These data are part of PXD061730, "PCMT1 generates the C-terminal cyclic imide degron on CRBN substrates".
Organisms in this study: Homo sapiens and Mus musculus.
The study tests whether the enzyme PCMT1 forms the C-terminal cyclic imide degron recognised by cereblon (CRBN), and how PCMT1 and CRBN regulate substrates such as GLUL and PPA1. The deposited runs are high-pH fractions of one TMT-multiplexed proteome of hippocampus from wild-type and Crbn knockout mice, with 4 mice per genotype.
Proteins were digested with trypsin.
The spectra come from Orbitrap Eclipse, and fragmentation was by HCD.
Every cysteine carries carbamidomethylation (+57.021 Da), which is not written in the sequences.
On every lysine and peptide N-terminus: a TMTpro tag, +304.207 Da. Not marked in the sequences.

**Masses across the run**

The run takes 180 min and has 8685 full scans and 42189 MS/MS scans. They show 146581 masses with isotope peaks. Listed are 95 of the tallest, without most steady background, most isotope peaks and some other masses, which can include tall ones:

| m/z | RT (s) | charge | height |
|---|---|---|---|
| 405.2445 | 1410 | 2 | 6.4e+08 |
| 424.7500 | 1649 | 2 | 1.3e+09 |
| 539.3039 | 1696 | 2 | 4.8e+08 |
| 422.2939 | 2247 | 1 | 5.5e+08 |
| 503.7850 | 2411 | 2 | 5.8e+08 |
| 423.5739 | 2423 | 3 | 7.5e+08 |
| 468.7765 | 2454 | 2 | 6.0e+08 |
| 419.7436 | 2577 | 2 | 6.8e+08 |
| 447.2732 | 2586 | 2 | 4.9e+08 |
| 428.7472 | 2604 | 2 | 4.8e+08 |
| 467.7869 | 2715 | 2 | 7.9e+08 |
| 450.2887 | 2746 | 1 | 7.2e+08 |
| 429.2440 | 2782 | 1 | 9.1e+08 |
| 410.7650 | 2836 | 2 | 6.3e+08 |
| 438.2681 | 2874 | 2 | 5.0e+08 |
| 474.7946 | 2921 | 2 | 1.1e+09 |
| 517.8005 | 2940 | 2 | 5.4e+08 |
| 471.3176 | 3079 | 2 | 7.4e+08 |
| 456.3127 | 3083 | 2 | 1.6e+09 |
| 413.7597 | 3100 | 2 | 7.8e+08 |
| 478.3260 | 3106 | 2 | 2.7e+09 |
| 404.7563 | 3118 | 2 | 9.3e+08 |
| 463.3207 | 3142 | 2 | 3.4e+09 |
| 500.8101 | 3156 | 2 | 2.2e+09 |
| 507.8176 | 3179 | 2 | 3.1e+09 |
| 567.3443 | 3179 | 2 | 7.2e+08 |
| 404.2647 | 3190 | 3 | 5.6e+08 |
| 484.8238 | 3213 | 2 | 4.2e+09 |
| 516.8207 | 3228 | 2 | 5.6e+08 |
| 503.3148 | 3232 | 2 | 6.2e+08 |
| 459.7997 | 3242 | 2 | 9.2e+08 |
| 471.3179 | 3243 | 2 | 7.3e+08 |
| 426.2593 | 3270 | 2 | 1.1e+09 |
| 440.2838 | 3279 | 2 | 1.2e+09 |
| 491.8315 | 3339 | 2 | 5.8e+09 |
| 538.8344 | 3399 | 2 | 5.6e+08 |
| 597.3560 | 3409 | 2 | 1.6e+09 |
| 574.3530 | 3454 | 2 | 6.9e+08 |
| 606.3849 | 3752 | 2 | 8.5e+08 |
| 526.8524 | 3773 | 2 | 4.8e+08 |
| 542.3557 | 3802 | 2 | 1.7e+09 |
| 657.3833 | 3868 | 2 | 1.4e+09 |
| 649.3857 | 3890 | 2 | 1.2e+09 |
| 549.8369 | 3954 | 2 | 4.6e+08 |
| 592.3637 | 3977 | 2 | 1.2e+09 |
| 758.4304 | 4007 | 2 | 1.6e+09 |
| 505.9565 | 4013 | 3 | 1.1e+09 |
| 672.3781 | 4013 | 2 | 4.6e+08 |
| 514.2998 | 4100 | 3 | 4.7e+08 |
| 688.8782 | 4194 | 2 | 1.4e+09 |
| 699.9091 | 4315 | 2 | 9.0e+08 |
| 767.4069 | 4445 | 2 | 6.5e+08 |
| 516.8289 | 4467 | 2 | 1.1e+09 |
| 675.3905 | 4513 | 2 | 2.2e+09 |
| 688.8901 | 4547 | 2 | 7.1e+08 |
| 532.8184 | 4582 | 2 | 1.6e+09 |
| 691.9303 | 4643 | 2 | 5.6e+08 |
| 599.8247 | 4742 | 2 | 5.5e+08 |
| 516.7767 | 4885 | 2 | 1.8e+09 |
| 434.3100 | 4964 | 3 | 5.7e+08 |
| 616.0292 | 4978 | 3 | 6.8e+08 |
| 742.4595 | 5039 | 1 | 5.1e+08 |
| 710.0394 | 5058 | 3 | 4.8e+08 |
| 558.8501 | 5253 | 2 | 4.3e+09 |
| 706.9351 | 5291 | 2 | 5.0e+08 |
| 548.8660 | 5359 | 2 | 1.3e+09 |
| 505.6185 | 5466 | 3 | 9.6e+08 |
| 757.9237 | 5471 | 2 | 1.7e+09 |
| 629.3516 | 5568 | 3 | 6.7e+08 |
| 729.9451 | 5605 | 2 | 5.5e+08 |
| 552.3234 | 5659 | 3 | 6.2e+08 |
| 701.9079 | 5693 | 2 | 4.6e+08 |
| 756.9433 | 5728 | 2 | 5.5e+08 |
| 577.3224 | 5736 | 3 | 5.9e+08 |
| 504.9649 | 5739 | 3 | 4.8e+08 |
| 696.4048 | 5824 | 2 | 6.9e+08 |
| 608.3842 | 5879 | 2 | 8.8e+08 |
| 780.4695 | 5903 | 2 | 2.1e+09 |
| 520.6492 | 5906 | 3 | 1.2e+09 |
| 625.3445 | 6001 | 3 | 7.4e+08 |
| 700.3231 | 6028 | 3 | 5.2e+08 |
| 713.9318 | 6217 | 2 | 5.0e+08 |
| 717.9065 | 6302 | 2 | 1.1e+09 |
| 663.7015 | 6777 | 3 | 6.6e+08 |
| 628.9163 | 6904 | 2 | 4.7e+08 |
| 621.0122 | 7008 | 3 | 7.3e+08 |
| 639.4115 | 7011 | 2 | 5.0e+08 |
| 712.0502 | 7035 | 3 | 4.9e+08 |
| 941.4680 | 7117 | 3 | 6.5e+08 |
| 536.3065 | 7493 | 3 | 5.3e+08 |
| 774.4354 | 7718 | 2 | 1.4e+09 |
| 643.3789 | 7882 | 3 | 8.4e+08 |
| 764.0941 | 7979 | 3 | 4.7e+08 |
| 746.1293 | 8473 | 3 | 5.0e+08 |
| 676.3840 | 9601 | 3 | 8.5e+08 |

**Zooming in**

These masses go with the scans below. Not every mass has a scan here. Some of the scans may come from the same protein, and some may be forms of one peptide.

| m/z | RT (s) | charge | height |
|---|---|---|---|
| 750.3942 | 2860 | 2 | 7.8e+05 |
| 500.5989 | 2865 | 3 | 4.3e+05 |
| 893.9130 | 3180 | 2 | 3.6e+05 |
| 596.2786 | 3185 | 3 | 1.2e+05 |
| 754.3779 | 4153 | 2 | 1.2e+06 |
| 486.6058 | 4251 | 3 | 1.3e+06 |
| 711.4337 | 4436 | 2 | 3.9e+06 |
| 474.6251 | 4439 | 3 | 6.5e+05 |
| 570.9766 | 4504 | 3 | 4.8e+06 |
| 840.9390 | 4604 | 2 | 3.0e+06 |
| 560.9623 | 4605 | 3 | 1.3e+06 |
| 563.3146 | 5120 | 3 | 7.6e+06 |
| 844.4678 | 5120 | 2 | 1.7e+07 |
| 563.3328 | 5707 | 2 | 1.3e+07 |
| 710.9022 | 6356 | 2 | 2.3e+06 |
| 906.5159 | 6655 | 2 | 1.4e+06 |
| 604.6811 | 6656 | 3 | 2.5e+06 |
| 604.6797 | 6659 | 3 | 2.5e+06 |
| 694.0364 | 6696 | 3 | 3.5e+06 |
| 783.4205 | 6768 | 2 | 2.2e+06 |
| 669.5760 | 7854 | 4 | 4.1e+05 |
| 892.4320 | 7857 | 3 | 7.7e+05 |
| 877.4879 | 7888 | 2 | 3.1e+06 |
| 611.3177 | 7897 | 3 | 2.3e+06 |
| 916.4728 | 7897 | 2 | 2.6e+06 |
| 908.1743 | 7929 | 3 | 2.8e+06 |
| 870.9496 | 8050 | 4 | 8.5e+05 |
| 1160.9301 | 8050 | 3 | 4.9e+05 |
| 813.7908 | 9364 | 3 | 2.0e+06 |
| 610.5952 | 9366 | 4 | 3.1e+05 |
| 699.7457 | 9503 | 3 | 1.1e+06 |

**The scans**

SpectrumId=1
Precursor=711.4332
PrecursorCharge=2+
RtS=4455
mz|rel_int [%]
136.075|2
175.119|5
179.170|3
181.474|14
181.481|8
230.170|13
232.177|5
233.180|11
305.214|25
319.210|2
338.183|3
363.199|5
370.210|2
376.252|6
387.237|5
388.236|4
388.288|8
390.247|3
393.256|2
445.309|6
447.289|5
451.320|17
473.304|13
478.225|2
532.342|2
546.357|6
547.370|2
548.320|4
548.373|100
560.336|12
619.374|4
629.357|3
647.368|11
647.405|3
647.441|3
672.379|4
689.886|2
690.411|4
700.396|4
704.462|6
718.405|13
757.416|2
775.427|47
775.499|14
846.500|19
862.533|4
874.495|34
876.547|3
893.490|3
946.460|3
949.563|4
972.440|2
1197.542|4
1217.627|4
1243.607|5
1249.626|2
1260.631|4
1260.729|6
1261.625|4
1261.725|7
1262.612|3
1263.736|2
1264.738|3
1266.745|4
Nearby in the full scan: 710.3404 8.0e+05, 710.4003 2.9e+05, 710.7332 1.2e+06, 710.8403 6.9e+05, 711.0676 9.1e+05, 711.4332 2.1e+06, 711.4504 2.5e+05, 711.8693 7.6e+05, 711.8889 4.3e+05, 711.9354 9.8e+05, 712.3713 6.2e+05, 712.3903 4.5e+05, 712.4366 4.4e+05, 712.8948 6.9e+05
Interpreted peaks: [(451.320, "y1 +K"), (548.373, "y2 +P"), (647.441, "y3 +V"), (704.462, "y4 +G"), (775.499, "y5 +A"), (862.533, "y6 +S"), (949.563, "y7 +S"), (473.304, "b2 +PA"), (560.336, "b3 +S"), (647.368, "b4 +S"), (718.405, "b5 +A"), (775.427, "b6 +G"), (874.495, "b7 +V"), (629.357, "b4-H2O"), (700.396, "b5-H2O"), (757.416, "b6-H2O"), (445.309, "a2"), (532.342, "a3"), (619.374, "a4"), (690.411, "a5"), (846.500, "a7"), (305.214, "whole tag")]
Rank 1: PASSAGVPK
Match probability: 0.99
Protein: Tetratricopeptide repeat protein 9A (Ttc9, Q3V038)

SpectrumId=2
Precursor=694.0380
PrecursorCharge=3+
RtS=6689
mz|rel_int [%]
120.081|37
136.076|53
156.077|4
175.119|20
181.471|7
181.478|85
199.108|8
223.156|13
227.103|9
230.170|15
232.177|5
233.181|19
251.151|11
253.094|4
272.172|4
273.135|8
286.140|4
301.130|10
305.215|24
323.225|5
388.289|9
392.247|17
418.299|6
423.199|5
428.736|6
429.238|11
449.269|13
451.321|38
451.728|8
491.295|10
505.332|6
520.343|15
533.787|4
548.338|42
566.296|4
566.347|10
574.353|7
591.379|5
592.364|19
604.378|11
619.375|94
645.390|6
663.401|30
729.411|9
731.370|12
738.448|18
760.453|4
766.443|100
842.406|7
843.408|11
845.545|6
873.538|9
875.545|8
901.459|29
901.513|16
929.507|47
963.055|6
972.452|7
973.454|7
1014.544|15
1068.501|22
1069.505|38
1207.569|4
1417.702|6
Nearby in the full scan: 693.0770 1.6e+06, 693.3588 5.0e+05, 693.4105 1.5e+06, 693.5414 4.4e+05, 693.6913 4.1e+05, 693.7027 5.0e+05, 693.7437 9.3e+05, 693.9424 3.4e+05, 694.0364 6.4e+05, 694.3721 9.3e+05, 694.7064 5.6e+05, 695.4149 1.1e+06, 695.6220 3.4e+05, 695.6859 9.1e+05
Interpreted peaks: [(451.321, "y1 +K"), (566.347, "y2 +D"), (729.411, "y3 +Y"), (901.459, "y5 +GD"), (1014.544, "y6 +L"), (731.370, "y9++ +FYH"), (392.247, "b1 +S"), (449.269, "b2 +G"), (548.338, "b3 +V"), (619.375, "b4 +A"), (766.443, "b5 +F"), (929.507, "b6 +Y"), (533.787, "b7++ +H"), (520.343, "a3"), (591.379, "a4"), (738.448, "a5"), (901.513, "a6"), (223.156, "internal HL-CO"), (251.151, "internal HL"), (273.135, "internal YH-CO"), (286.140, "internal LGD"), (301.130, "internal YH"), (423.199, "internal HLGD"), (120.081, "imm(F)"), (136.076, "imm(Y)"), (305.215, "whole tag")]
Rank 1: SGVAFYHLGDYDK
Match probability: 0.99
Protein: Tetratricopeptide repeat protein 9A (Ttc9, Q3V038)
Likely co-fragmented peptide: SLSAPLHPEFEEVYR/3 at m/z 693.37, with y1 175.119, b2 505.332, y4 566.296, b3 592.364, b4 663.401, b5 760.453, y6 842.406, b6 873.538, y8 1068.501

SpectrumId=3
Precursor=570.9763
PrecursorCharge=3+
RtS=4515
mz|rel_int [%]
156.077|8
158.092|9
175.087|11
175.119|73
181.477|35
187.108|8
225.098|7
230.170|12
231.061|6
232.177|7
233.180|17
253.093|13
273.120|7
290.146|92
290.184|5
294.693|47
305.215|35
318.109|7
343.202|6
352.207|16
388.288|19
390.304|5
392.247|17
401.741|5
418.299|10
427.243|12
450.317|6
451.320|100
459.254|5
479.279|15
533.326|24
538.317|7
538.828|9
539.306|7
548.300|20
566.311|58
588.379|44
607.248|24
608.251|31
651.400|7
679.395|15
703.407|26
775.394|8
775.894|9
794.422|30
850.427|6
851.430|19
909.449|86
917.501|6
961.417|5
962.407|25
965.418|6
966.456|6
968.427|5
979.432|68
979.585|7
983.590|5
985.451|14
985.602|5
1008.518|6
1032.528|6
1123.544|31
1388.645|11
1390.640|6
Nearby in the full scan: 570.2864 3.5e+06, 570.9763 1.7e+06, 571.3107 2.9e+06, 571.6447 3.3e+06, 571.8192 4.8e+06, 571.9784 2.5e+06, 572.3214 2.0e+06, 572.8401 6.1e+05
Interpreted peaks: [(451.320, "y1 +K"), (588.379, "y2 +H"), (294.693, "y2++"), (703.407, "y3 +D"), (352.207, "y3++"), (401.741, "y4++ +V"), (917.501, "y5 +D"), (459.254, "y5++"), (1032.528, "y6 +D"), (392.247, "b1 +S"), (479.279, "b2 +S"), (566.311, "b3 +S"), (679.395, "b4 +L"), (794.422, "b5 +D"), (909.449, "b6 +D"), (1008.518, "b7 +V"), (1123.544, "b8 +D"), (343.202, "y3-H2O++"), (548.300, "b3-H2O"), (538.317, "a3"), (651.400, "a4"), (225.098, "internal DH-CO"), (231.061, "internal DD"), (253.093, "internal DH"), (305.215, "whole tag")]
Rank 1: SSSLDDVDHK
Match probability: 0.99
Protein: Stromal interaction molecule 1 (Stim1, P70302)

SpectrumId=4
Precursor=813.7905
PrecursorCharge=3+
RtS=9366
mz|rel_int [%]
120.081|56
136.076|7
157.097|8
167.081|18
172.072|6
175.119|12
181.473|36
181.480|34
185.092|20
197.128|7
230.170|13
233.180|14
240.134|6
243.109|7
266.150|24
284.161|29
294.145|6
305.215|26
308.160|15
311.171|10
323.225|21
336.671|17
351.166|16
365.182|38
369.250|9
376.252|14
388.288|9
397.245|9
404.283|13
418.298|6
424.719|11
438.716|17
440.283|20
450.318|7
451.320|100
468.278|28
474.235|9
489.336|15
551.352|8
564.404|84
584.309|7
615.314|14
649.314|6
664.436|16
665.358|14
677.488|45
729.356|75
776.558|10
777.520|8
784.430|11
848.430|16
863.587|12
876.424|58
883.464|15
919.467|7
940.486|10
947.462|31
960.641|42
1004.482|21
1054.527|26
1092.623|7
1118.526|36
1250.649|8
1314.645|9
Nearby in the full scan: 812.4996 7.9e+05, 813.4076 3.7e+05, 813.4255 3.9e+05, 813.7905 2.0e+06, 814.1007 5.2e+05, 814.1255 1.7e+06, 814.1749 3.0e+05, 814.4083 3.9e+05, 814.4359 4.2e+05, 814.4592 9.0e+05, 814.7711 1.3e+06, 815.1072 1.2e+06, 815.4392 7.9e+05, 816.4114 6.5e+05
Interpreted peaks: [(451.320, "y1 +K"), (564.404, "y2 +L"), (677.488, "y3 +I"), (776.558, "y4 +V"), (863.587, "y5 +S"), (960.641, "y6 +P"), (468.278, "b1 +Y"), (615.314, "b2 +M(ox)"), (729.356, "b4 +GG"), (876.424, "b5 +F"), (947.462, "b6 +A"), (1004.482, "b7 +G"), (1118.526, "b8 +N"), (665.358, "b4-CH4SO"), (883.464, "b6-CH4SO"), (940.486, "b7-CH4SO"), (1054.527, "b8-CH4SO"), (1314.645, "b10-H2O"), (440.283, "a1"), (848.430, "a5"), (919.467, "a6"), (157.097, "internal PS-CO"), (167.081, "internal PS-H2O"), (172.072, "internal GN"), (185.092, "internal PS"), (243.109, "internal AGN"), (266.150, "internal PSV-H2O"), (284.161, "internal PSV"), (397.245, "internal PSVI"), (120.081, "imm(F)"), (136.076, "imm(Y)"), (305.215, "whole tag")]
Rank 1: YM(ox)GGFAGNITFPSVILK
Match probability: 0.99
Protein: NADH dehydrogenase [ubiquinone] 1 beta subcomplex subunit 3 (Ndufb3, Q9CQZ6)

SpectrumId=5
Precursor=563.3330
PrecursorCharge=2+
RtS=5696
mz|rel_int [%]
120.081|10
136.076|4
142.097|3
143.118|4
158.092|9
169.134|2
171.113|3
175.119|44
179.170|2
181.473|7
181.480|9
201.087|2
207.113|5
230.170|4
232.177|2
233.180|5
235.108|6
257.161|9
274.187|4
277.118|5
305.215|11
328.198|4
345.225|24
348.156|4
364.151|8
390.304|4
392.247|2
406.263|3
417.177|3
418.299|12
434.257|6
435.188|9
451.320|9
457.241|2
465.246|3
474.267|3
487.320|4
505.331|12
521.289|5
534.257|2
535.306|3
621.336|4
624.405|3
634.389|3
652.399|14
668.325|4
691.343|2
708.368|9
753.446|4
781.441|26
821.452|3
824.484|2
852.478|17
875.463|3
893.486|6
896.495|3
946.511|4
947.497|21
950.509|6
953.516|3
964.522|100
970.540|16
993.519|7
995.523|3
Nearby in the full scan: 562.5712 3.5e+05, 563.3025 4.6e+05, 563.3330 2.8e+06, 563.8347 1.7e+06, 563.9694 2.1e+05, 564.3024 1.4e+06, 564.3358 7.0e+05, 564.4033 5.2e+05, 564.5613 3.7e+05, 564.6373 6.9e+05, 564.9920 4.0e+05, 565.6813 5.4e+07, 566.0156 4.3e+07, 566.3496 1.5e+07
Interpreted peaks: [(175.119, "y1 +R"), (274.187, "y2 +V"), (345.225, "y3 +A"), (474.267, "y4 +E"), (621.336, "y5 +F"), (708.368, "y6 +S"), (418.299, "b1 +L"), (505.331, "b2 +S"), (652.399, "b3 +F"), (781.441, "b4 +E"), (852.478, "b5 +A"), (158.092, "y1-NH3"), (257.161, "y2-NH3"), (328.198, "y3-NH3"), (457.241, "y4-NH3"), (691.343, "y6-NH3"), (487.320, "b2-H2O"), (634.389, "b3-H2O"), (390.304, "a1"), (624.405, "a3"), (753.446, "a4"), (824.484, "a5"), (143.118, "internal AV-CO"), (171.113, "internal AV"), (201.087, "internal EA"), (207.113, "internal SF-CO"), (235.108, "internal SF"), (277.118, "internal FE"), (348.156, "internal FEA"), (364.151, "internal SFE"), (435.188, "internal SFEA"), (120.081, "imm(F)"), (305.215, "whole tag")]
Rank 1: LSFEAVR
Match probability: 0.99
Protein: Stromal interaction molecule 1 (Stim1, P70302)

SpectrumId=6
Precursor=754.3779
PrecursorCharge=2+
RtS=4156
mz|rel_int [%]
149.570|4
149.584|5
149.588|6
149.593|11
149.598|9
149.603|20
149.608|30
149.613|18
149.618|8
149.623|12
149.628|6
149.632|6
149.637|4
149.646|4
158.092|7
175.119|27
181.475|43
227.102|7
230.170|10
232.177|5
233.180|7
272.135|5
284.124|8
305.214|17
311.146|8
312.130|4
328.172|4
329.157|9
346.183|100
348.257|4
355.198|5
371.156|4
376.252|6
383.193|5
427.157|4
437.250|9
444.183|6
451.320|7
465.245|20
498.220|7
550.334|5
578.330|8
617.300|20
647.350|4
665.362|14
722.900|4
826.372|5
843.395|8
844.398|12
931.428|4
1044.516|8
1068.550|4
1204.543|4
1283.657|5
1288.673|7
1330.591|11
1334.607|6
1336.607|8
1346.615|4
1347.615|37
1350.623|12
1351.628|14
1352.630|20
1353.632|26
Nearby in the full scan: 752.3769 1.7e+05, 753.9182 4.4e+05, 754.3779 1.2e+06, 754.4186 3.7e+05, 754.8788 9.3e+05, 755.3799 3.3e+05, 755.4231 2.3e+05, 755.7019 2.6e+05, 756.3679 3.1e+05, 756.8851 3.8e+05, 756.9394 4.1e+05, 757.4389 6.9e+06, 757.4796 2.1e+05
Interpreted peaks: [(175.119, "y1 +R"), (346.183, "y3 +GN"), (617.300, "y6 +GVN(deam)"), (843.395, "y8 +PE"), (465.245, "b1 +C"), (578.330, "b2 +I"), (665.362, "b3 +S"), (158.092, "y1-NH3"), (272.135, "y2-NH3"), (328.172, "y3-H2O"), (329.157, "y3-NH3"), (444.183, "y4-NH3"), (826.372, "y8-NH3"), (647.350, "b3-H2O"), (437.250, "a1"), (550.334, "a2"), (284.124, "internal PEG"), (371.156, "internal SPEG"), (383.193, "internal PEGV"), (498.220, "internal PEGVN(deam)"), (305.214, "whole tag")]
Rank 1: CISPEGVN(deam)GNR
Match probability: 0.50
Not ruled out: CLSPEGVN(deam)GNR 0.50
Protein: Serine/threonine-protein kinase DCLK2 (Dclk2, Q6PGN3)

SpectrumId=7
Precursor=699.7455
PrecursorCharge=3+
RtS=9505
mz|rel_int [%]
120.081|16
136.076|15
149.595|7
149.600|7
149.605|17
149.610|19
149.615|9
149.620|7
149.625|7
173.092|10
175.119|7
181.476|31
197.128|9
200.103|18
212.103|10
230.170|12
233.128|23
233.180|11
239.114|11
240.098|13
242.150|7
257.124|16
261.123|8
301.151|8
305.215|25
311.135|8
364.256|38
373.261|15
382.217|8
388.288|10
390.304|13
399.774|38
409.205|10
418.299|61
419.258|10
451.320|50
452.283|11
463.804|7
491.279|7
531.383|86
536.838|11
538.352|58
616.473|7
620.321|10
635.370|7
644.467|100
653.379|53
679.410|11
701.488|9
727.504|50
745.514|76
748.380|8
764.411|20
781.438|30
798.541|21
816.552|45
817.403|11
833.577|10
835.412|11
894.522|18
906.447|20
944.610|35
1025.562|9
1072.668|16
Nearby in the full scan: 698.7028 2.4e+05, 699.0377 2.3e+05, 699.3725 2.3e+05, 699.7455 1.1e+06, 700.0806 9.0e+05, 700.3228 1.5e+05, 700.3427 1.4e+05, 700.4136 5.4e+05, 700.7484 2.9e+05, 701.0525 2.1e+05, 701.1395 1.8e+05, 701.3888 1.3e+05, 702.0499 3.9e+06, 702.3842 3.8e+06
Interpreted peaks: [(451.320, "y1 +K"), (538.352, "y2 +S"), (653.379, "y3 +D"), (781.438, "y4 +Q"), (894.522, "y5 +L"), (1025.562, "y6 +M"), (418.299, "b1 +L"), (531.383, "b2 +L"), (644.467, "b3 +L"), (745.514, "b4 +T"), (816.552, "b5 +A"), (944.610, "b6 +Q"), (1072.668, "b7 +Q"), (635.370, "y3-H2O"), (764.411, "y4-NH3"), (382.217, "y4-H2O++"), (727.504, "b4-H2O"), (798.541, "b5-H2O"), (390.304, "a1"), (616.473, "a3"), (173.092, "internal TA"), (200.103, "internal AQ"), (242.150, "internal LQ"), (257.124, "internal QQ"), (301.151, "internal TAQ"), (305.215, "whole tag")]
Rank 1: LLLTAQQMLQDSK
Match probability: 0.99
Protein: Serine/threonine-protein kinase N1 (Pkn1, P70268)

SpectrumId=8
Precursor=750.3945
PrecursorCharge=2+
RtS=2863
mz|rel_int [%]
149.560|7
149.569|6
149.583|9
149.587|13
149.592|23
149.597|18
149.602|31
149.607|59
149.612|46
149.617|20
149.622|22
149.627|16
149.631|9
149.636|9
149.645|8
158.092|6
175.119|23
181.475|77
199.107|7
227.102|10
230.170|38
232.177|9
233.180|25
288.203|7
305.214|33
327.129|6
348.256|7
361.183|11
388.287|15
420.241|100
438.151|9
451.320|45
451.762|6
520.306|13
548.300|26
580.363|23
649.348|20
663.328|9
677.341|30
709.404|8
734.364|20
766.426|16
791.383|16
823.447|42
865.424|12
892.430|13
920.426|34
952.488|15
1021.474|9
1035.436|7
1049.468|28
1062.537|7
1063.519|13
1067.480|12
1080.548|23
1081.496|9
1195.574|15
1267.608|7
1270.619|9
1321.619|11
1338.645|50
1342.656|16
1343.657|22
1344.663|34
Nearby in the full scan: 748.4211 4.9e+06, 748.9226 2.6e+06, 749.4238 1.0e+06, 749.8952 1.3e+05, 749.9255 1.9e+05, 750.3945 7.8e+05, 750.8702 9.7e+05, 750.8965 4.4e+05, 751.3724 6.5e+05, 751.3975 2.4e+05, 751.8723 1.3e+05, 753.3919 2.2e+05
Interpreted peaks: [(451.320, "y1 +K"), (580.363, "y2 +E"), (709.404, "y3 +E"), (766.426, "y4 +G"), (823.447, "y5 +G"), (952.488, "y6 +E"), (1080.548, "y7 +Q"), (420.241, "b1 +D"), (548.300, "b2 +Q"), (677.341, "b3 +E"), (734.364, "b4 +G"), (791.383, "b5 +G"), (920.426, "b6 +E"), (1049.468, "b7 +E"), (1062.537, "y7-H2O"), (1063.519, "y7-NH3"), (520.306, "a2"), (649.348, "a3"), (892.430, "a6"), (1021.474, "a7"), (305.214, "whole tag")]
Rank 1: DQEGGEEK
Match probability: 0.99
Protein: Protein diaphanous homolog 1 (Diaph1, O08808)

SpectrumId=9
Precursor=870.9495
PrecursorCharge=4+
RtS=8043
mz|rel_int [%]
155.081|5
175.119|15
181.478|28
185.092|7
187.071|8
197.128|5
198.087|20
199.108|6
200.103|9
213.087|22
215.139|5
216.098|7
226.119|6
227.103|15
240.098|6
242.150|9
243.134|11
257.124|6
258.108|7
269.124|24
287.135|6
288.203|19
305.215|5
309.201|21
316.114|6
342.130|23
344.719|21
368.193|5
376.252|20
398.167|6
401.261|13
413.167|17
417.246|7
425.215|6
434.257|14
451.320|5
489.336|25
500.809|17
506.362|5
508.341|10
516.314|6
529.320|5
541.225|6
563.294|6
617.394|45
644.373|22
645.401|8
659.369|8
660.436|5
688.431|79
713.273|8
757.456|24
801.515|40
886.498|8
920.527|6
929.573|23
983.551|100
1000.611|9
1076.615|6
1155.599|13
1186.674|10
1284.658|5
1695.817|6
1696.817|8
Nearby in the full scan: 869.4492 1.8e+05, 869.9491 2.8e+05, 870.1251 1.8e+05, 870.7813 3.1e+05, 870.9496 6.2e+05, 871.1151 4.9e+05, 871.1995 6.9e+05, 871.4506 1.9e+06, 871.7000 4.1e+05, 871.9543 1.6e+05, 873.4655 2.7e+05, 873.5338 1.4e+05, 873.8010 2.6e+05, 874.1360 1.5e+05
Interpreted peaks: [(175.119, "y1 +R"), (288.203, "y2 +L"), (417.246, "y3 +E"), (516.314, "y4 +V"), (644.373, "y6 +GA"), (757.456, "y7 +L"), (886.498, "y8 +E"), (983.551, "y9 +P"), (1155.599, "y11 +GD"), (1695.817, "y16"), (376.252, "b1 +A"), (489.336, "b2 +L"), (617.394, "b3 +Q"), (688.431, "b4 +A"), (801.515, "b5 +L"), (929.573, "b6 +Q"), (1000.611, "b7 +A"), (1186.674, "b9 +GE"), (660.436, "a4"), (185.092, "internal PD-CO"), (187.071, "internal GE"), (198.087, "internal SQ-H2O"), (199.108, "internal PE-CO"), (200.103, "internal QA"), (213.087, "internal PD"), (215.139, "internal EL-CO"), (216.098, "internal SQ"), (227.103, "internal PE"), (240.098, "internal AGE-H2O"), (242.150, "internal LQ"), (243.134, "internal EL"), (257.124, "internal QAG"), (258.108, "internal AGE"), (269.124, "internal SQA-H2O"), (287.135, "internal SQA"), (316.114, "internal DEA"), (342.130, "internal PDE"), (368.193, "internal QAAP"), (398.167, "internal QGDP"), (413.167, "internal APDE"), (541.225, "internal PDEAQ"), (305.215, "whole tag"), (1696.817, "y16 isotope")]
Rank 1: ALQALQAGELESQAAPDEAQGDPELGAVELR
Match probability: 0.99
Protein: Serine/threonine-protein kinase N1 (Pkn1, P70268)

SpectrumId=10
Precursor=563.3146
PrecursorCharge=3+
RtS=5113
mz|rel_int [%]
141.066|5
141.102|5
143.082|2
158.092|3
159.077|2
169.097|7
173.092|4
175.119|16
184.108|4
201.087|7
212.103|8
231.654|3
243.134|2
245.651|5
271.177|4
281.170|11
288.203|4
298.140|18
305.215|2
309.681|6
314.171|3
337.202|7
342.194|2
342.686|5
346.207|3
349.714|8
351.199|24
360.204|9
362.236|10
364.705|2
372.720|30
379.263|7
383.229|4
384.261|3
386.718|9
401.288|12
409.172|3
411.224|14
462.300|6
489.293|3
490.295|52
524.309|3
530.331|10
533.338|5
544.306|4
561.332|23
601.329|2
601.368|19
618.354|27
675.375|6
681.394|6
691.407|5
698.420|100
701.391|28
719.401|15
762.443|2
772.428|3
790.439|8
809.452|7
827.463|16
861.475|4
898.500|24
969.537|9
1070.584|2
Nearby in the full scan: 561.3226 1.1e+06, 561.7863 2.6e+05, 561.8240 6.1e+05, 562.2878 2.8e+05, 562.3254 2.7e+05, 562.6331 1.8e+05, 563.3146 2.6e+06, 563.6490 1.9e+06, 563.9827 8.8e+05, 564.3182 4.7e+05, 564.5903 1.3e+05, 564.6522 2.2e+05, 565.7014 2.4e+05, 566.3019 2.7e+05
Interpreted peaks: [(175.119, "y1 +R"), (288.203, "y2 +I"), (401.288, "y3 +L"), (530.331, "y4 +E"), (601.368, "y5 +A"), (698.420, "y6 +P"), (349.714, "y6++"), (827.463, "y7 +E"), (898.500, "y8 +A"), (969.537, "y9 +A"), (1070.584, "y10 +T"), (362.236, "b1 +G"), (490.295, "b2 +Q"), (561.332, "b3 +A"), (618.354, "b4 +G"), (719.401, "b5 +T"), (790.439, "b6 +A"), (861.475, "b7 +A"), (158.092, "y1-NH3"), (271.177, "y2-NH3"), (384.261, "y3-NH3"), (681.394, "y6-NH3"), (809.452, "y7-H2O"), (544.306, "b3-NH3"), (601.329, "b4-NH3"), (701.391, "b5-H2O"), (772.428, "b6-H2O"), (462.300, "a2"), (533.338, "a3"), (691.407, "a5"), (762.443, "a6"), (141.066, "internal GT-H2O"), (141.102, "internal PA-CO"), (143.082, "internal AA"), (159.077, "internal GT"), (169.097, "internal PA"), (173.092, "internal TA"), (201.087, "internal AE"), (243.134, "internal EL"), (298.140, "internal AEP"), (314.171, "internal AEL"), (411.224, "internal PAEL"), (524.309, "internal PAELI"), (305.215, "whole tag")]
Rank 1: GQAGTAAEPAELIR
Match probability: 0.99
Protein: Tetratricopeptide repeat protein 9A (Ttc9, Q3V038)

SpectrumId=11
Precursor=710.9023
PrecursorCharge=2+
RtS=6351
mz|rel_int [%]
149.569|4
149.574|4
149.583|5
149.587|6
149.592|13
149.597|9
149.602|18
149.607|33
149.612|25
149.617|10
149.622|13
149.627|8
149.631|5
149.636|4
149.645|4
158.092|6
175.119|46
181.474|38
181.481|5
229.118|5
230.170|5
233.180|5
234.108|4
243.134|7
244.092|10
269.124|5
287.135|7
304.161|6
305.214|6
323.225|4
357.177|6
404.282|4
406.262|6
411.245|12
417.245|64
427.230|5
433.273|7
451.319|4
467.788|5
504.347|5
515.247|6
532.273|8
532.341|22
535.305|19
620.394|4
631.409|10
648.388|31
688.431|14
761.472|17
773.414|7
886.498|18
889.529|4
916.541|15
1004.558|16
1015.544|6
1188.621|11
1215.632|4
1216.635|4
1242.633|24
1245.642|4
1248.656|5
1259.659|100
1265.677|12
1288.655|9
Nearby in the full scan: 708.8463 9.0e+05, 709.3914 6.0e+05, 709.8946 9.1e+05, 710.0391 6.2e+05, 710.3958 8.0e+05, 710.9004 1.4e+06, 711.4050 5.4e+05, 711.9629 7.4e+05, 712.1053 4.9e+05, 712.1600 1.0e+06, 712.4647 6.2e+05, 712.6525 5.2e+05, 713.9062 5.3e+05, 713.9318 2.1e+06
Interpreted peaks: [(175.119, "y1 +R"), (304.161, "y2 +E"), (417.245, "y3 +I"), (532.273, "y4 +D"), (773.414, "y6 +IQ"), (886.498, "y7 +L"), (1015.544, "y8 +E"), (406.262, "b1 +T"), (535.305, "b2 +E"), (648.388, "b3 +L"), (761.472, "b4 +I"), (889.529, "b5 +Q"), (1004.558, "b6 +D"), (158.092, "y1-NH3"), (287.135, "y2-NH3"), (515.247, "y4-NH3"), (620.394, "a3"), (357.177, "internal IQD"), (305.214, "whole tag")]
Rank 1: TELIQDIER
Match probability: 0.99
Protein: Semaphorin-4G (Sema4g, Q9WUH7)

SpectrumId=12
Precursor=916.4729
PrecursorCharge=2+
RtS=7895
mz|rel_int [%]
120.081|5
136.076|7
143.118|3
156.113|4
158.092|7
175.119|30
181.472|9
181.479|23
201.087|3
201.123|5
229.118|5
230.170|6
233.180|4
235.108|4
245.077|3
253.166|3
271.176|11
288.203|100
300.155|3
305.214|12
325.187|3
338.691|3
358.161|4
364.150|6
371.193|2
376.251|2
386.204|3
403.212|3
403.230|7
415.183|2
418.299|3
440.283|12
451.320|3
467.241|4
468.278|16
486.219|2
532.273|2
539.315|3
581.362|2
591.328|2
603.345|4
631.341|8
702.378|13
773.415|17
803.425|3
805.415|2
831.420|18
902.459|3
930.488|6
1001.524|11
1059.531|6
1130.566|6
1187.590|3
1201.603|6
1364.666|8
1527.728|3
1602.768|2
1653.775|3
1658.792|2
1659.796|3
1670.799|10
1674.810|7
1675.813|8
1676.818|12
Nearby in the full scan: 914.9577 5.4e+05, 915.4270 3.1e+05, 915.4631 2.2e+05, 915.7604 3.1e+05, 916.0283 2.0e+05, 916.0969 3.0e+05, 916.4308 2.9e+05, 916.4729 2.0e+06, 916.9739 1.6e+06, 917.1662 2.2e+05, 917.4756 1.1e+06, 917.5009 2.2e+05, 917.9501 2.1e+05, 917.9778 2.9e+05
Interpreted peaks: [(175.119, "y1 +R"), (288.203, "y2 +L"), (403.230, "y3 +D"), (532.273, "y4 +E"), (773.415, "y7 +AGI"), (902.459, "y8 +E"), (1001.524, "y9 +V"), (1201.603, "y11 +AE"), (1364.666, "y12 +Y"), (468.278, "b1 +Y"), (631.341, "b2 +Y"), (702.378, "b3 +A"), (831.420, "b4 +E"), (930.488, "b5 +V"), (1059.531, "b6 +E"), (1130.566, "b7 +A"), (1187.590, "b8 +G"), (158.092, "y1-NH3"), (271.176, "y2-NH3"), (386.204, "y3-NH3"), (440.283, "a1"), (603.345, "a2"), (803.425, "a4"), (201.087, "internal AE"), (201.123, "internal EV-CO"), (229.118, "internal EV"), (235.108, "internal YA"), (245.077, "internal ED"), (300.155, "internal AEV"), (358.161, "internal EVE"), (364.150, "internal YAE"), (371.193, "internal EAGI"), (415.183, "internal GIED"), (136.076, "imm(Y)"), (305.214, "whole tag")]
Rank 1: YYAEVEAGIEDLR
Match probability: 0.99
Protein: Exocyst complex component 2 (Exoc2, Q9D4H1)

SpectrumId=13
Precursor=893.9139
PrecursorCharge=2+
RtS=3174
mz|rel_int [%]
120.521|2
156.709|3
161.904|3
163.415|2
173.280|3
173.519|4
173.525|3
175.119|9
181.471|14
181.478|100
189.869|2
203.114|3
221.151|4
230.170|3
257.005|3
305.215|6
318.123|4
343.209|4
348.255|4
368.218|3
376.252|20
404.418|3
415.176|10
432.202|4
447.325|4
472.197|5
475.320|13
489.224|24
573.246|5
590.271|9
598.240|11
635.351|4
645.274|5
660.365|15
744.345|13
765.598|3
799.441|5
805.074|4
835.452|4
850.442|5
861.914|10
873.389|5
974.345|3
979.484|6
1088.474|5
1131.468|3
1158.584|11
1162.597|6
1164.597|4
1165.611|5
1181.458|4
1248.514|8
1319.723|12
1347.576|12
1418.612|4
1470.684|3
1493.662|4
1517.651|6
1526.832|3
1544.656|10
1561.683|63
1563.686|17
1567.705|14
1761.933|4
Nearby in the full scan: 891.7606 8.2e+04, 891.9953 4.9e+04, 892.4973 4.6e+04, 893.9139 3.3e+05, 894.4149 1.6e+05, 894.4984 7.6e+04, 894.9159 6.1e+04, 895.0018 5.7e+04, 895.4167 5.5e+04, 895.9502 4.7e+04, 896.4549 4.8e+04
Interpreted peaks: [(175.119, "y1 +R"), (432.202, "y3 +PC"), (489.224, "y4 +G"), (590.271, "y5 +T"), (376.252, "b1 +A"), (475.320, "b2 +V"), (635.351, "b3 +C"), (850.442, "b5 +SQ"), (979.484, "b6 +E"), (318.123, "y2-NH3"), (415.176, "y3-NH3"), (472.197, "y4-NH3"), (573.246, "y5-NH3"), (744.345, "y7-CH4SO"), (873.389, "y8-CH4SO"), (1088.474, "y10-CH4SO"), (1248.514, "y11-CH4SO"), (1347.576, "y12-CH4SO"), (348.255, "a1"), (447.325, "a2"), (861.914, "parent-CH4SO++"), (305.215, "whole tag")]
Rank 1: AVCSQEAM(ox)TGPCR
Match probability: 0.99
Protein: Amyloid beta precursor like protein 2 (Cdebp, Q61482)

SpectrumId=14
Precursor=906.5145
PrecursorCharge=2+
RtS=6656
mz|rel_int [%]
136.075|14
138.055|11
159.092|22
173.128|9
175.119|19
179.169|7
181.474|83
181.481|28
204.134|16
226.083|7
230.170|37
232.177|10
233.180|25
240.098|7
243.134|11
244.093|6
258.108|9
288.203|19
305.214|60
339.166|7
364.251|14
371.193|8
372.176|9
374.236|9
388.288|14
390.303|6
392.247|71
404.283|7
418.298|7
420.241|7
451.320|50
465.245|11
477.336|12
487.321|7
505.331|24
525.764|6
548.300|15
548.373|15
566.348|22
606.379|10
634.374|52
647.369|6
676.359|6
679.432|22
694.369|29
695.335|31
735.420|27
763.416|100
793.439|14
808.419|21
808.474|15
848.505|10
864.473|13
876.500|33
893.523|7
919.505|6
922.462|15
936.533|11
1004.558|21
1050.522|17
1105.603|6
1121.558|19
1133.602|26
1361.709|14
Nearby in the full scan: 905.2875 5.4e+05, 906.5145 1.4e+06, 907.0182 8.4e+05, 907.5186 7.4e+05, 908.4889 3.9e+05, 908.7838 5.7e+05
Interpreted peaks: [(451.320, "y1 +K"), (566.348, "y2 +D"), (679.432, "y3 +L"), (808.474, "y4 +E"), (936.533, "y5 +Q"), (392.247, "b1 +S"), (505.331, "b2 +I"), (634.374, "b3 +Q(deam)"), (763.416, "b4 +E"), (876.500, "b5 +I"), (1004.558, "b6 +Q"), (1133.602, "b7 +E"), (1361.709, "b9 +LD"), (919.505, "y5-NH3"), (487.321, "b2-H2O"), (364.251, "a1"), (477.336, "a2"), (606.379, "a3"), (735.420, "a4"), (848.505, "a5"), (1105.603, "a7"), (240.098, "internal QE-H2O"), (243.134, "internal IQ(deam)"), (258.108, "internal QE"), (371.193, "internal EIQ"), (372.176, "internal IQ(deam)E"), (305.214, "whole tag")]
Rank 1: SIQ(deam)EIQELDK
Match probability: 0.99
Protein: Rho GDP-dissociation inhibitor 1 (Arhgdia, Q99PT1)

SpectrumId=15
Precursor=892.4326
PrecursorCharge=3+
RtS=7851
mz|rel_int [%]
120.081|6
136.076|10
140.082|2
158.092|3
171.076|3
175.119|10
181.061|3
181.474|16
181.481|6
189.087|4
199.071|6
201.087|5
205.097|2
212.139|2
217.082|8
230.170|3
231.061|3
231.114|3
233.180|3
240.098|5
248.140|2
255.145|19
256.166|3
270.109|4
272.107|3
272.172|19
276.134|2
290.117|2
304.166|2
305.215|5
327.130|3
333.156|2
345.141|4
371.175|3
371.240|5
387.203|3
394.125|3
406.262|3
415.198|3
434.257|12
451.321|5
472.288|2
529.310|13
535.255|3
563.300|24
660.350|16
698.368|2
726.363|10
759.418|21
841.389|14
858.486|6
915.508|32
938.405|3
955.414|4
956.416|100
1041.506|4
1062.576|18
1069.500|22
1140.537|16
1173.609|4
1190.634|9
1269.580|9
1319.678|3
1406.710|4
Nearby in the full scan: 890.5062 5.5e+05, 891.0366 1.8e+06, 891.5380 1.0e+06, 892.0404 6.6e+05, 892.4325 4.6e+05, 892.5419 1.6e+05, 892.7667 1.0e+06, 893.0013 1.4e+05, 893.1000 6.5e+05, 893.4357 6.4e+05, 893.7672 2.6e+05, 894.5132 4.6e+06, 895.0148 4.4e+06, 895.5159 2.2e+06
Interpreted peaks: [(175.119, "y1 +R"), (272.172, "y2 +P"), (371.240, "y3 +V"), (472.288, "y4 +T"), (529.310, "y5 +G"), (660.350, "y6 +M"), (759.418, "y7 +V"), (858.486, "y8 +V"), (915.508, "y9 +G"), (1062.576, "y10 +F"), (1190.634, "y11 +Q"), (1319.678, "y12 +E"), (1406.710, "y13 +S"), (434.257, "b1 +E"), (563.300, "b2 +E"), (726.363, "b3 +Y"), (841.389, "b4 +D"), (956.416, "b5 +D"), (1069.500, "b6 +L"), (1140.537, "b7 +A"), (1269.580, "b8 +E"), (158.092, "y1-NH3"), (255.145, "y2-NH3"), (1173.609, "y11-NH3"), (938.405, "b5-H2O"), (406.262, "a1"), (698.368, "a3"), (1041.506, "a6"), (189.087, "internal ES-CO"), (199.071, "internal ES-H2O"), (201.087, "internal AE"), (205.097, "internal FG"), (217.082, "internal ES"), (231.061, "internal DD"), (231.114, "internal VM"), (248.140, "internal QF-CO"), (256.166, "internal GVV"), (272.107, "internal MGT-H2O"), (276.134, "internal QF"), (290.117, "internal MGT"), (304.166, "internal FGV"), (327.130, "internal SEQ-H2O"), (333.156, "internal QFG"), (345.141, "internal SEQ"), (387.203, "internal GVVM"), (394.125, "internal YDD"), (120.081, "imm(F)"), (136.076, "imm(Y)"), (305.215, "whole tag")]
Rank 1: EEYDDLAESEQFGVVMGTVPR
Match probability: 0.99
Protein: Protein diaphanous homolog 1 (Diaph1, O08808)

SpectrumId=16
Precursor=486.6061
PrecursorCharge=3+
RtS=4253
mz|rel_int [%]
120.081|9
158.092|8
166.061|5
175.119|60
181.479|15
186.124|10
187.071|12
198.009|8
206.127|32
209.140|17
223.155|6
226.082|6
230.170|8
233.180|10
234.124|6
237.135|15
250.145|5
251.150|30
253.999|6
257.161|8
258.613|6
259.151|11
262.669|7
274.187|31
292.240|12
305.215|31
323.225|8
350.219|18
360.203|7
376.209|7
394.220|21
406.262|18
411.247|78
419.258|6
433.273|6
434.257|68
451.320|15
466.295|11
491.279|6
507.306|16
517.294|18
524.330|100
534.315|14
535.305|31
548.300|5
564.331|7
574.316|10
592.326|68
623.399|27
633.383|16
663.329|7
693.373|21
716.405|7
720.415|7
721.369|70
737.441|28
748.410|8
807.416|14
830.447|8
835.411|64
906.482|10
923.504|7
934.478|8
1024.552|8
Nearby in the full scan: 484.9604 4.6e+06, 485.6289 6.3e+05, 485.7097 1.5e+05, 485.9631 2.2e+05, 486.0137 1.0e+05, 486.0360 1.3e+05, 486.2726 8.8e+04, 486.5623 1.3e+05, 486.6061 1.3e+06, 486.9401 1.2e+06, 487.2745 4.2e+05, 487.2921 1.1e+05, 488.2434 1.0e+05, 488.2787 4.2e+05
Interpreted peaks: [(175.119, "y1 +R"), (274.187, "y2 +V"), (411.247, "y3 +H"), (206.127, "y3++"), (524.330, "y4 +L"), (262.669, "y4++"), (623.399, "y5 +V"), (737.441, "y6 +N"), (923.504, "y8 +GE"), (1024.552, "y9 +T"), (434.257, "b1 +E"), (535.305, "b2 +T"), (592.326, "b3 +G"), (721.369, "b4 +E"), (835.411, "b5 +N"), (934.478, "b6 +V"), (158.092, "y1-NH3"), (257.161, "y2-NH3"), (394.220, "y3-NH3"), (720.415, "y6-NH3"), (906.482, "y8-NH3"), (517.294, "b2-H2O"), (574.316, "b3-H2O"), (406.262, "a1"), (507.306, "a2"), (564.331, "a3"), (693.373, "a4"), (807.416, "a5"), (187.071, "internal GE"), (209.140, "internal HV-CO"), (223.155, "internal LH-CO"), (237.135, "internal HV"), (251.150, "internal LH"), (350.219, "internal VLH"), (305.215, "whole tag")]
Rank 1: ETGENVLHVR
Match probability: 0.99
Protein: Bifunctional UDP-N-acetylglucosamine 2-epimerase/N-acetylmannosamine kinase (Gne, Q91WG8)

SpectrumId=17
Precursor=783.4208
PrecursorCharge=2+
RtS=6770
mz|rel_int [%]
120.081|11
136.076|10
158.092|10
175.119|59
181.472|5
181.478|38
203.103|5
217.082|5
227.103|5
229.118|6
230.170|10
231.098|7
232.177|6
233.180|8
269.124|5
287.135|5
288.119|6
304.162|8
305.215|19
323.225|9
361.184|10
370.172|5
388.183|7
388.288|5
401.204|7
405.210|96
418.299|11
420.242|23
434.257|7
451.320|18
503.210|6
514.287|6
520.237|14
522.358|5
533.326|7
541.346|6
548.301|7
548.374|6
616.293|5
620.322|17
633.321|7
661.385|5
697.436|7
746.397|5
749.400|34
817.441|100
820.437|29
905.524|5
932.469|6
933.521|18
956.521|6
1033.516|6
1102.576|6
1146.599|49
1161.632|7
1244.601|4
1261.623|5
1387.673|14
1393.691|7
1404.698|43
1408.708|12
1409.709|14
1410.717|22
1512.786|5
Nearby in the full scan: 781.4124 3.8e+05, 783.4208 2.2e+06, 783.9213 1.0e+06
Interpreted peaks: [(175.119, "y1 +R"), (304.162, "y2 +E"), (405.210, "y3 +T"), (520.237, "y4 +D"), (633.321, "y5 +L"), (817.441, "y7 +AL"), (932.469, "y8 +D"), (1033.516, "y9 +T"), (1146.599, "y10 +L"), (420.242, "b1 +D"), (533.326, "b2 +L"), (749.400, "b4 +TD"), (820.437, "b5 +A"), (933.521, "b6 +L"), (1161.632, "b8 +LD"), (158.092, "y1-NH3"), (287.135, "y2-NH3"), (388.183, "y3-NH3"), (503.210, "y4-NH3"), (616.293, "y5-NH3"), (905.524, "a6"), (203.103, "internal TE-CO"), (217.082, "internal TD"), (229.118, "internal LD"), (231.098, "internal TE"), (288.119, "internal TDA"), (401.204, "internal LTDA"), (305.215, "whole tag")]
Rank 1: DLTDALLDTER
Match probability: 0.99
Protein: Autophagy-related protein 2 homolog A (Atg2a, Q6P4T0)

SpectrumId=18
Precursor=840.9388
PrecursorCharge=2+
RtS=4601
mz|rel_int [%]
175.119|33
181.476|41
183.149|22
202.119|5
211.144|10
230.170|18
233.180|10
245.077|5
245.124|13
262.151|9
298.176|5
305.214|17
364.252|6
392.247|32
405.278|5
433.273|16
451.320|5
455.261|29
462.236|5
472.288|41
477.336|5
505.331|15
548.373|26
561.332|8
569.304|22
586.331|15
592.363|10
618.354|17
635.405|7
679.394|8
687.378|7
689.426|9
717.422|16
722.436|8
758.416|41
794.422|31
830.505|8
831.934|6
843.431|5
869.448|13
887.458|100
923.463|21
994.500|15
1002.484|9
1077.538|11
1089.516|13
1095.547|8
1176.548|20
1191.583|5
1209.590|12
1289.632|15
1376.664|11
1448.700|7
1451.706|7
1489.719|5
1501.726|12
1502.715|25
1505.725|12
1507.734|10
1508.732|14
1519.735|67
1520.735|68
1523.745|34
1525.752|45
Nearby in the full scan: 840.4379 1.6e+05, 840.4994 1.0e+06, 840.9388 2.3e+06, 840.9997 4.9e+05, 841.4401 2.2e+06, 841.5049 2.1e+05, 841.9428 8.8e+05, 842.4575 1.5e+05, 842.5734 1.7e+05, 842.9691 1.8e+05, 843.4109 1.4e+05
Interpreted peaks: [(175.119, "y1 +R"), (262.151, "y2 +S"), (472.288, "y4 +PI"), (586.331, "y5 +N"), (687.378, "y6 +T"), (758.416, "y7 +A"), (887.458, "y8 +E"), (1002.484, "y9 +D"), (1089.516, "y10 +S"), (1176.548, "y11 +S"), (1289.632, "y12 +L"), (392.247, "b1 +S"), (505.331, "b2 +L"), (592.363, "b3 +S"), (679.394, "b4 +S"), (794.422, "b5 +D"), (923.463, "b6 +E"), (994.500, "b7 +A"), (1095.547, "b8 +T"), (1209.590, "b9 +N"), (245.124, "y2-NH3"), (455.261, "y4-NH3"), (569.304, "y5-NH3"), (869.448, "y8-H2O"), (1077.538, "b8-H2O"), (1191.583, "b9-H2O"), (364.252, "a1"), (477.336, "a2"), (831.934, "parent-H2O++"), (183.149, "internal PI-CO"), (211.144, "internal PI"), (245.077, "internal DE"), (298.176, "internal PIS"), (305.214, "whole tag")]
Rank 1: SLSSDEATNPISR
Match probability: 0.99
Protein: FMR1-interacting protein NUFIP2 (Nufip2, Q5F2E7)

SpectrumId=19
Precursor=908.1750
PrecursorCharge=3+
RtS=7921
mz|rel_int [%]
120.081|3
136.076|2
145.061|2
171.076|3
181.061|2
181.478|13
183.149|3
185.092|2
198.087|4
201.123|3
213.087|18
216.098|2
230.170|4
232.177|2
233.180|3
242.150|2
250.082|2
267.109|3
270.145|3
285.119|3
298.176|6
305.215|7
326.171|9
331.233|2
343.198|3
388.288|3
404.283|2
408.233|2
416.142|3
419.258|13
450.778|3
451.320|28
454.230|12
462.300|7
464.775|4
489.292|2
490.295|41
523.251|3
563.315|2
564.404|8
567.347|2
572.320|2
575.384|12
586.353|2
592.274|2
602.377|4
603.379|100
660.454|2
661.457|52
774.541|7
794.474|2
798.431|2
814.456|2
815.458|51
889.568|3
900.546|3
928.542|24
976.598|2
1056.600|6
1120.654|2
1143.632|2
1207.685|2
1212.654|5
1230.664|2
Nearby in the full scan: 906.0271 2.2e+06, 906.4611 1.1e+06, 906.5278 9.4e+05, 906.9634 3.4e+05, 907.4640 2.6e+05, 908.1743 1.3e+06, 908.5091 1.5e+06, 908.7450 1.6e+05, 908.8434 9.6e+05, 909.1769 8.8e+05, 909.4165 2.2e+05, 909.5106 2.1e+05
Interpreted peaks: [(451.320, "y1 +K"), (564.404, "y2 +L"), (661.457, "y3 +P"), (331.233, "y3++"), (774.541, "y4 +L"), (889.568, "y5 +D"), (976.598, "y6 +S"), (1120.654, "y8 +GS"), (1207.685, "y9 +S"), (419.258, "b1 +N"), (490.295, "b2 +A"), (603.379, "b3 +L"), (815.458, "b5 +PD"), (928.542, "b6 +I"), (1056.600, "b7 +Q"), (1143.632, "b8 +S"), (1230.664, "b9 +S"), (586.353, "b3-NH3"), (798.431, "b5-NH3"), (1212.654, "b9-H2O"), (462.300, "a2"), (575.384, "a3"), (900.546, "a6"), (145.061, "internal SG"), (185.092, "internal PD-CO"), (198.087, "internal QS-H2O"), (201.123, "internal SL"), (213.087, "internal PD"), (216.098, "internal QS"), (242.150, "internal IQ"), (326.171, "internal LPD"), (454.230, "internal PDIQ"), (305.215, "whole tag")]
Rank 1: NALPDIQSSLATSGSSDLPLK
Match probability: 0.99
Protein: cAMP-dependent protein kinase inhibitor beta (Pkib, Q04758)

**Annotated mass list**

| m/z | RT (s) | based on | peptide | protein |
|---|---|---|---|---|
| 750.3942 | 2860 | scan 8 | DQEGGEEK | Diaph1 |
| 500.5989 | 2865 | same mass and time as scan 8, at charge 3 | DQEGGEEK | Diaph1 |
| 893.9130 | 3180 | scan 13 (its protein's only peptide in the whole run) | AVCSQEAM(ox)TGPCR | Cdebp (rests on one peptide) |
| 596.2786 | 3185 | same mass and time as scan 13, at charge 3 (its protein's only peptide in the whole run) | AVCSQEAM(ox)TGPCR | Cdebp (rests on one peptide) |
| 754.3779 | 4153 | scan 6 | CISPEGVN(deam)GNR (I or L uncertain) | Dclk2 |
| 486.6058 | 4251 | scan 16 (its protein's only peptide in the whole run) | ETGENVLHVR | Gne (rests on one peptide) |
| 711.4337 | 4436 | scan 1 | PASSAGVPK | Ttc9 |
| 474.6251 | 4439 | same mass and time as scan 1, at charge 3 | PASSAGVPK | Ttc9 |
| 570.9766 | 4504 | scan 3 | SSSLDDVDHK | Stim1 |
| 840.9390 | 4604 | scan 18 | SLSSDEATNPISR | Nufip2 |
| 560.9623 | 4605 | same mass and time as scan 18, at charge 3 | SLSSDEATNPISR | Nufip2 |
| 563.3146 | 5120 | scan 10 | GQAGTAAEPAELIR | Ttc9 |
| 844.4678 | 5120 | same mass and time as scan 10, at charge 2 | GQAGTAAEPAELIR | Ttc9 |
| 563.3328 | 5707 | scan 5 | LSFEAVR | Stim1 |
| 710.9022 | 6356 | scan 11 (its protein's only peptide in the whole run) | TELIQDIER | Sema4g (rests on one peptide) |
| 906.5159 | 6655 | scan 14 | SIQ(deam)EIQELDK | Arhgdia |
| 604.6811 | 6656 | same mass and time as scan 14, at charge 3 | SIQ(deam)EIQELDK | Arhgdia |
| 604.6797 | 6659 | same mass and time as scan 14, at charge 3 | SIQ(deam)EIQELDK | Arhgdia |
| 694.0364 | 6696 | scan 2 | SGVAFYHLGDYDK | Ttc9 |
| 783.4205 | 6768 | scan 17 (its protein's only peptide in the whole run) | DLTDALLDTER | Atg2a (rests on one peptide) |
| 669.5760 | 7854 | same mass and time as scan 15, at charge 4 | EEYDDLAESEQFGVVMGTVPR | Diaph1 |
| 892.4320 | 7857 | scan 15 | EEYDDLAESEQFGVVMGTVPR | Diaph1 |
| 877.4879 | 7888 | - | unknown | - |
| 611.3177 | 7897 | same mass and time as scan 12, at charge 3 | YYAEVEAGIEDLR | Exoc2 |
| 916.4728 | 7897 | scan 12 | YYAEVEAGIEDLR | Exoc2 |
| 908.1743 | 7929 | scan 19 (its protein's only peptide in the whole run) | NALPDIQSSLATSGSSDLPLK | Pkib (rests on one peptide) |
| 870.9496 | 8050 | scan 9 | ALQALQAGELESQAAPDEAQGDPELGAVELR | Pkn1 |
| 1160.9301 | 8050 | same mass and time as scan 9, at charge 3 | ALQALQAGELESQAAPDEAQGDPELGAVELR | Pkn1 |
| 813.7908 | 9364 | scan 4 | YM(ox)GGFAGNITFPSVILK | Ndufb3 |
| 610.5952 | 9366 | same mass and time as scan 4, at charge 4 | YM(ox)GGFAGNITFPSVILK | Ndufb3 |
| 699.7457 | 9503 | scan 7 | LLLTAQQMLQDSK | Pkn1 |

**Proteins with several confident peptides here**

- Scans 1, 2 and 10: 3 peptides of Tetratricopeptide repeat protein 9A (Ttc9, Q3V038). These scans cover residues 41-54, 100-108 and 167-179 of its 219 residues.
- Scans 3 and 5: 2 peptides of Stromal interaction molecule 1 (Stim1, P70302). These scans cover residues 63-69 and 399-408 of its 685 residues.
- Scans 7 and 9: 2 peptides of Serine/threonine-protein kinase N1 (Pkn1, P70268). These scans cover residues 162-174 and 187-217 of its 946 residues.
- Scans 8 and 15: 2 peptides of Protein diaphanous homolog 1 (Diaph1, O08808). These scans cover residues 814-821 and 895-915 of its 1255 residues.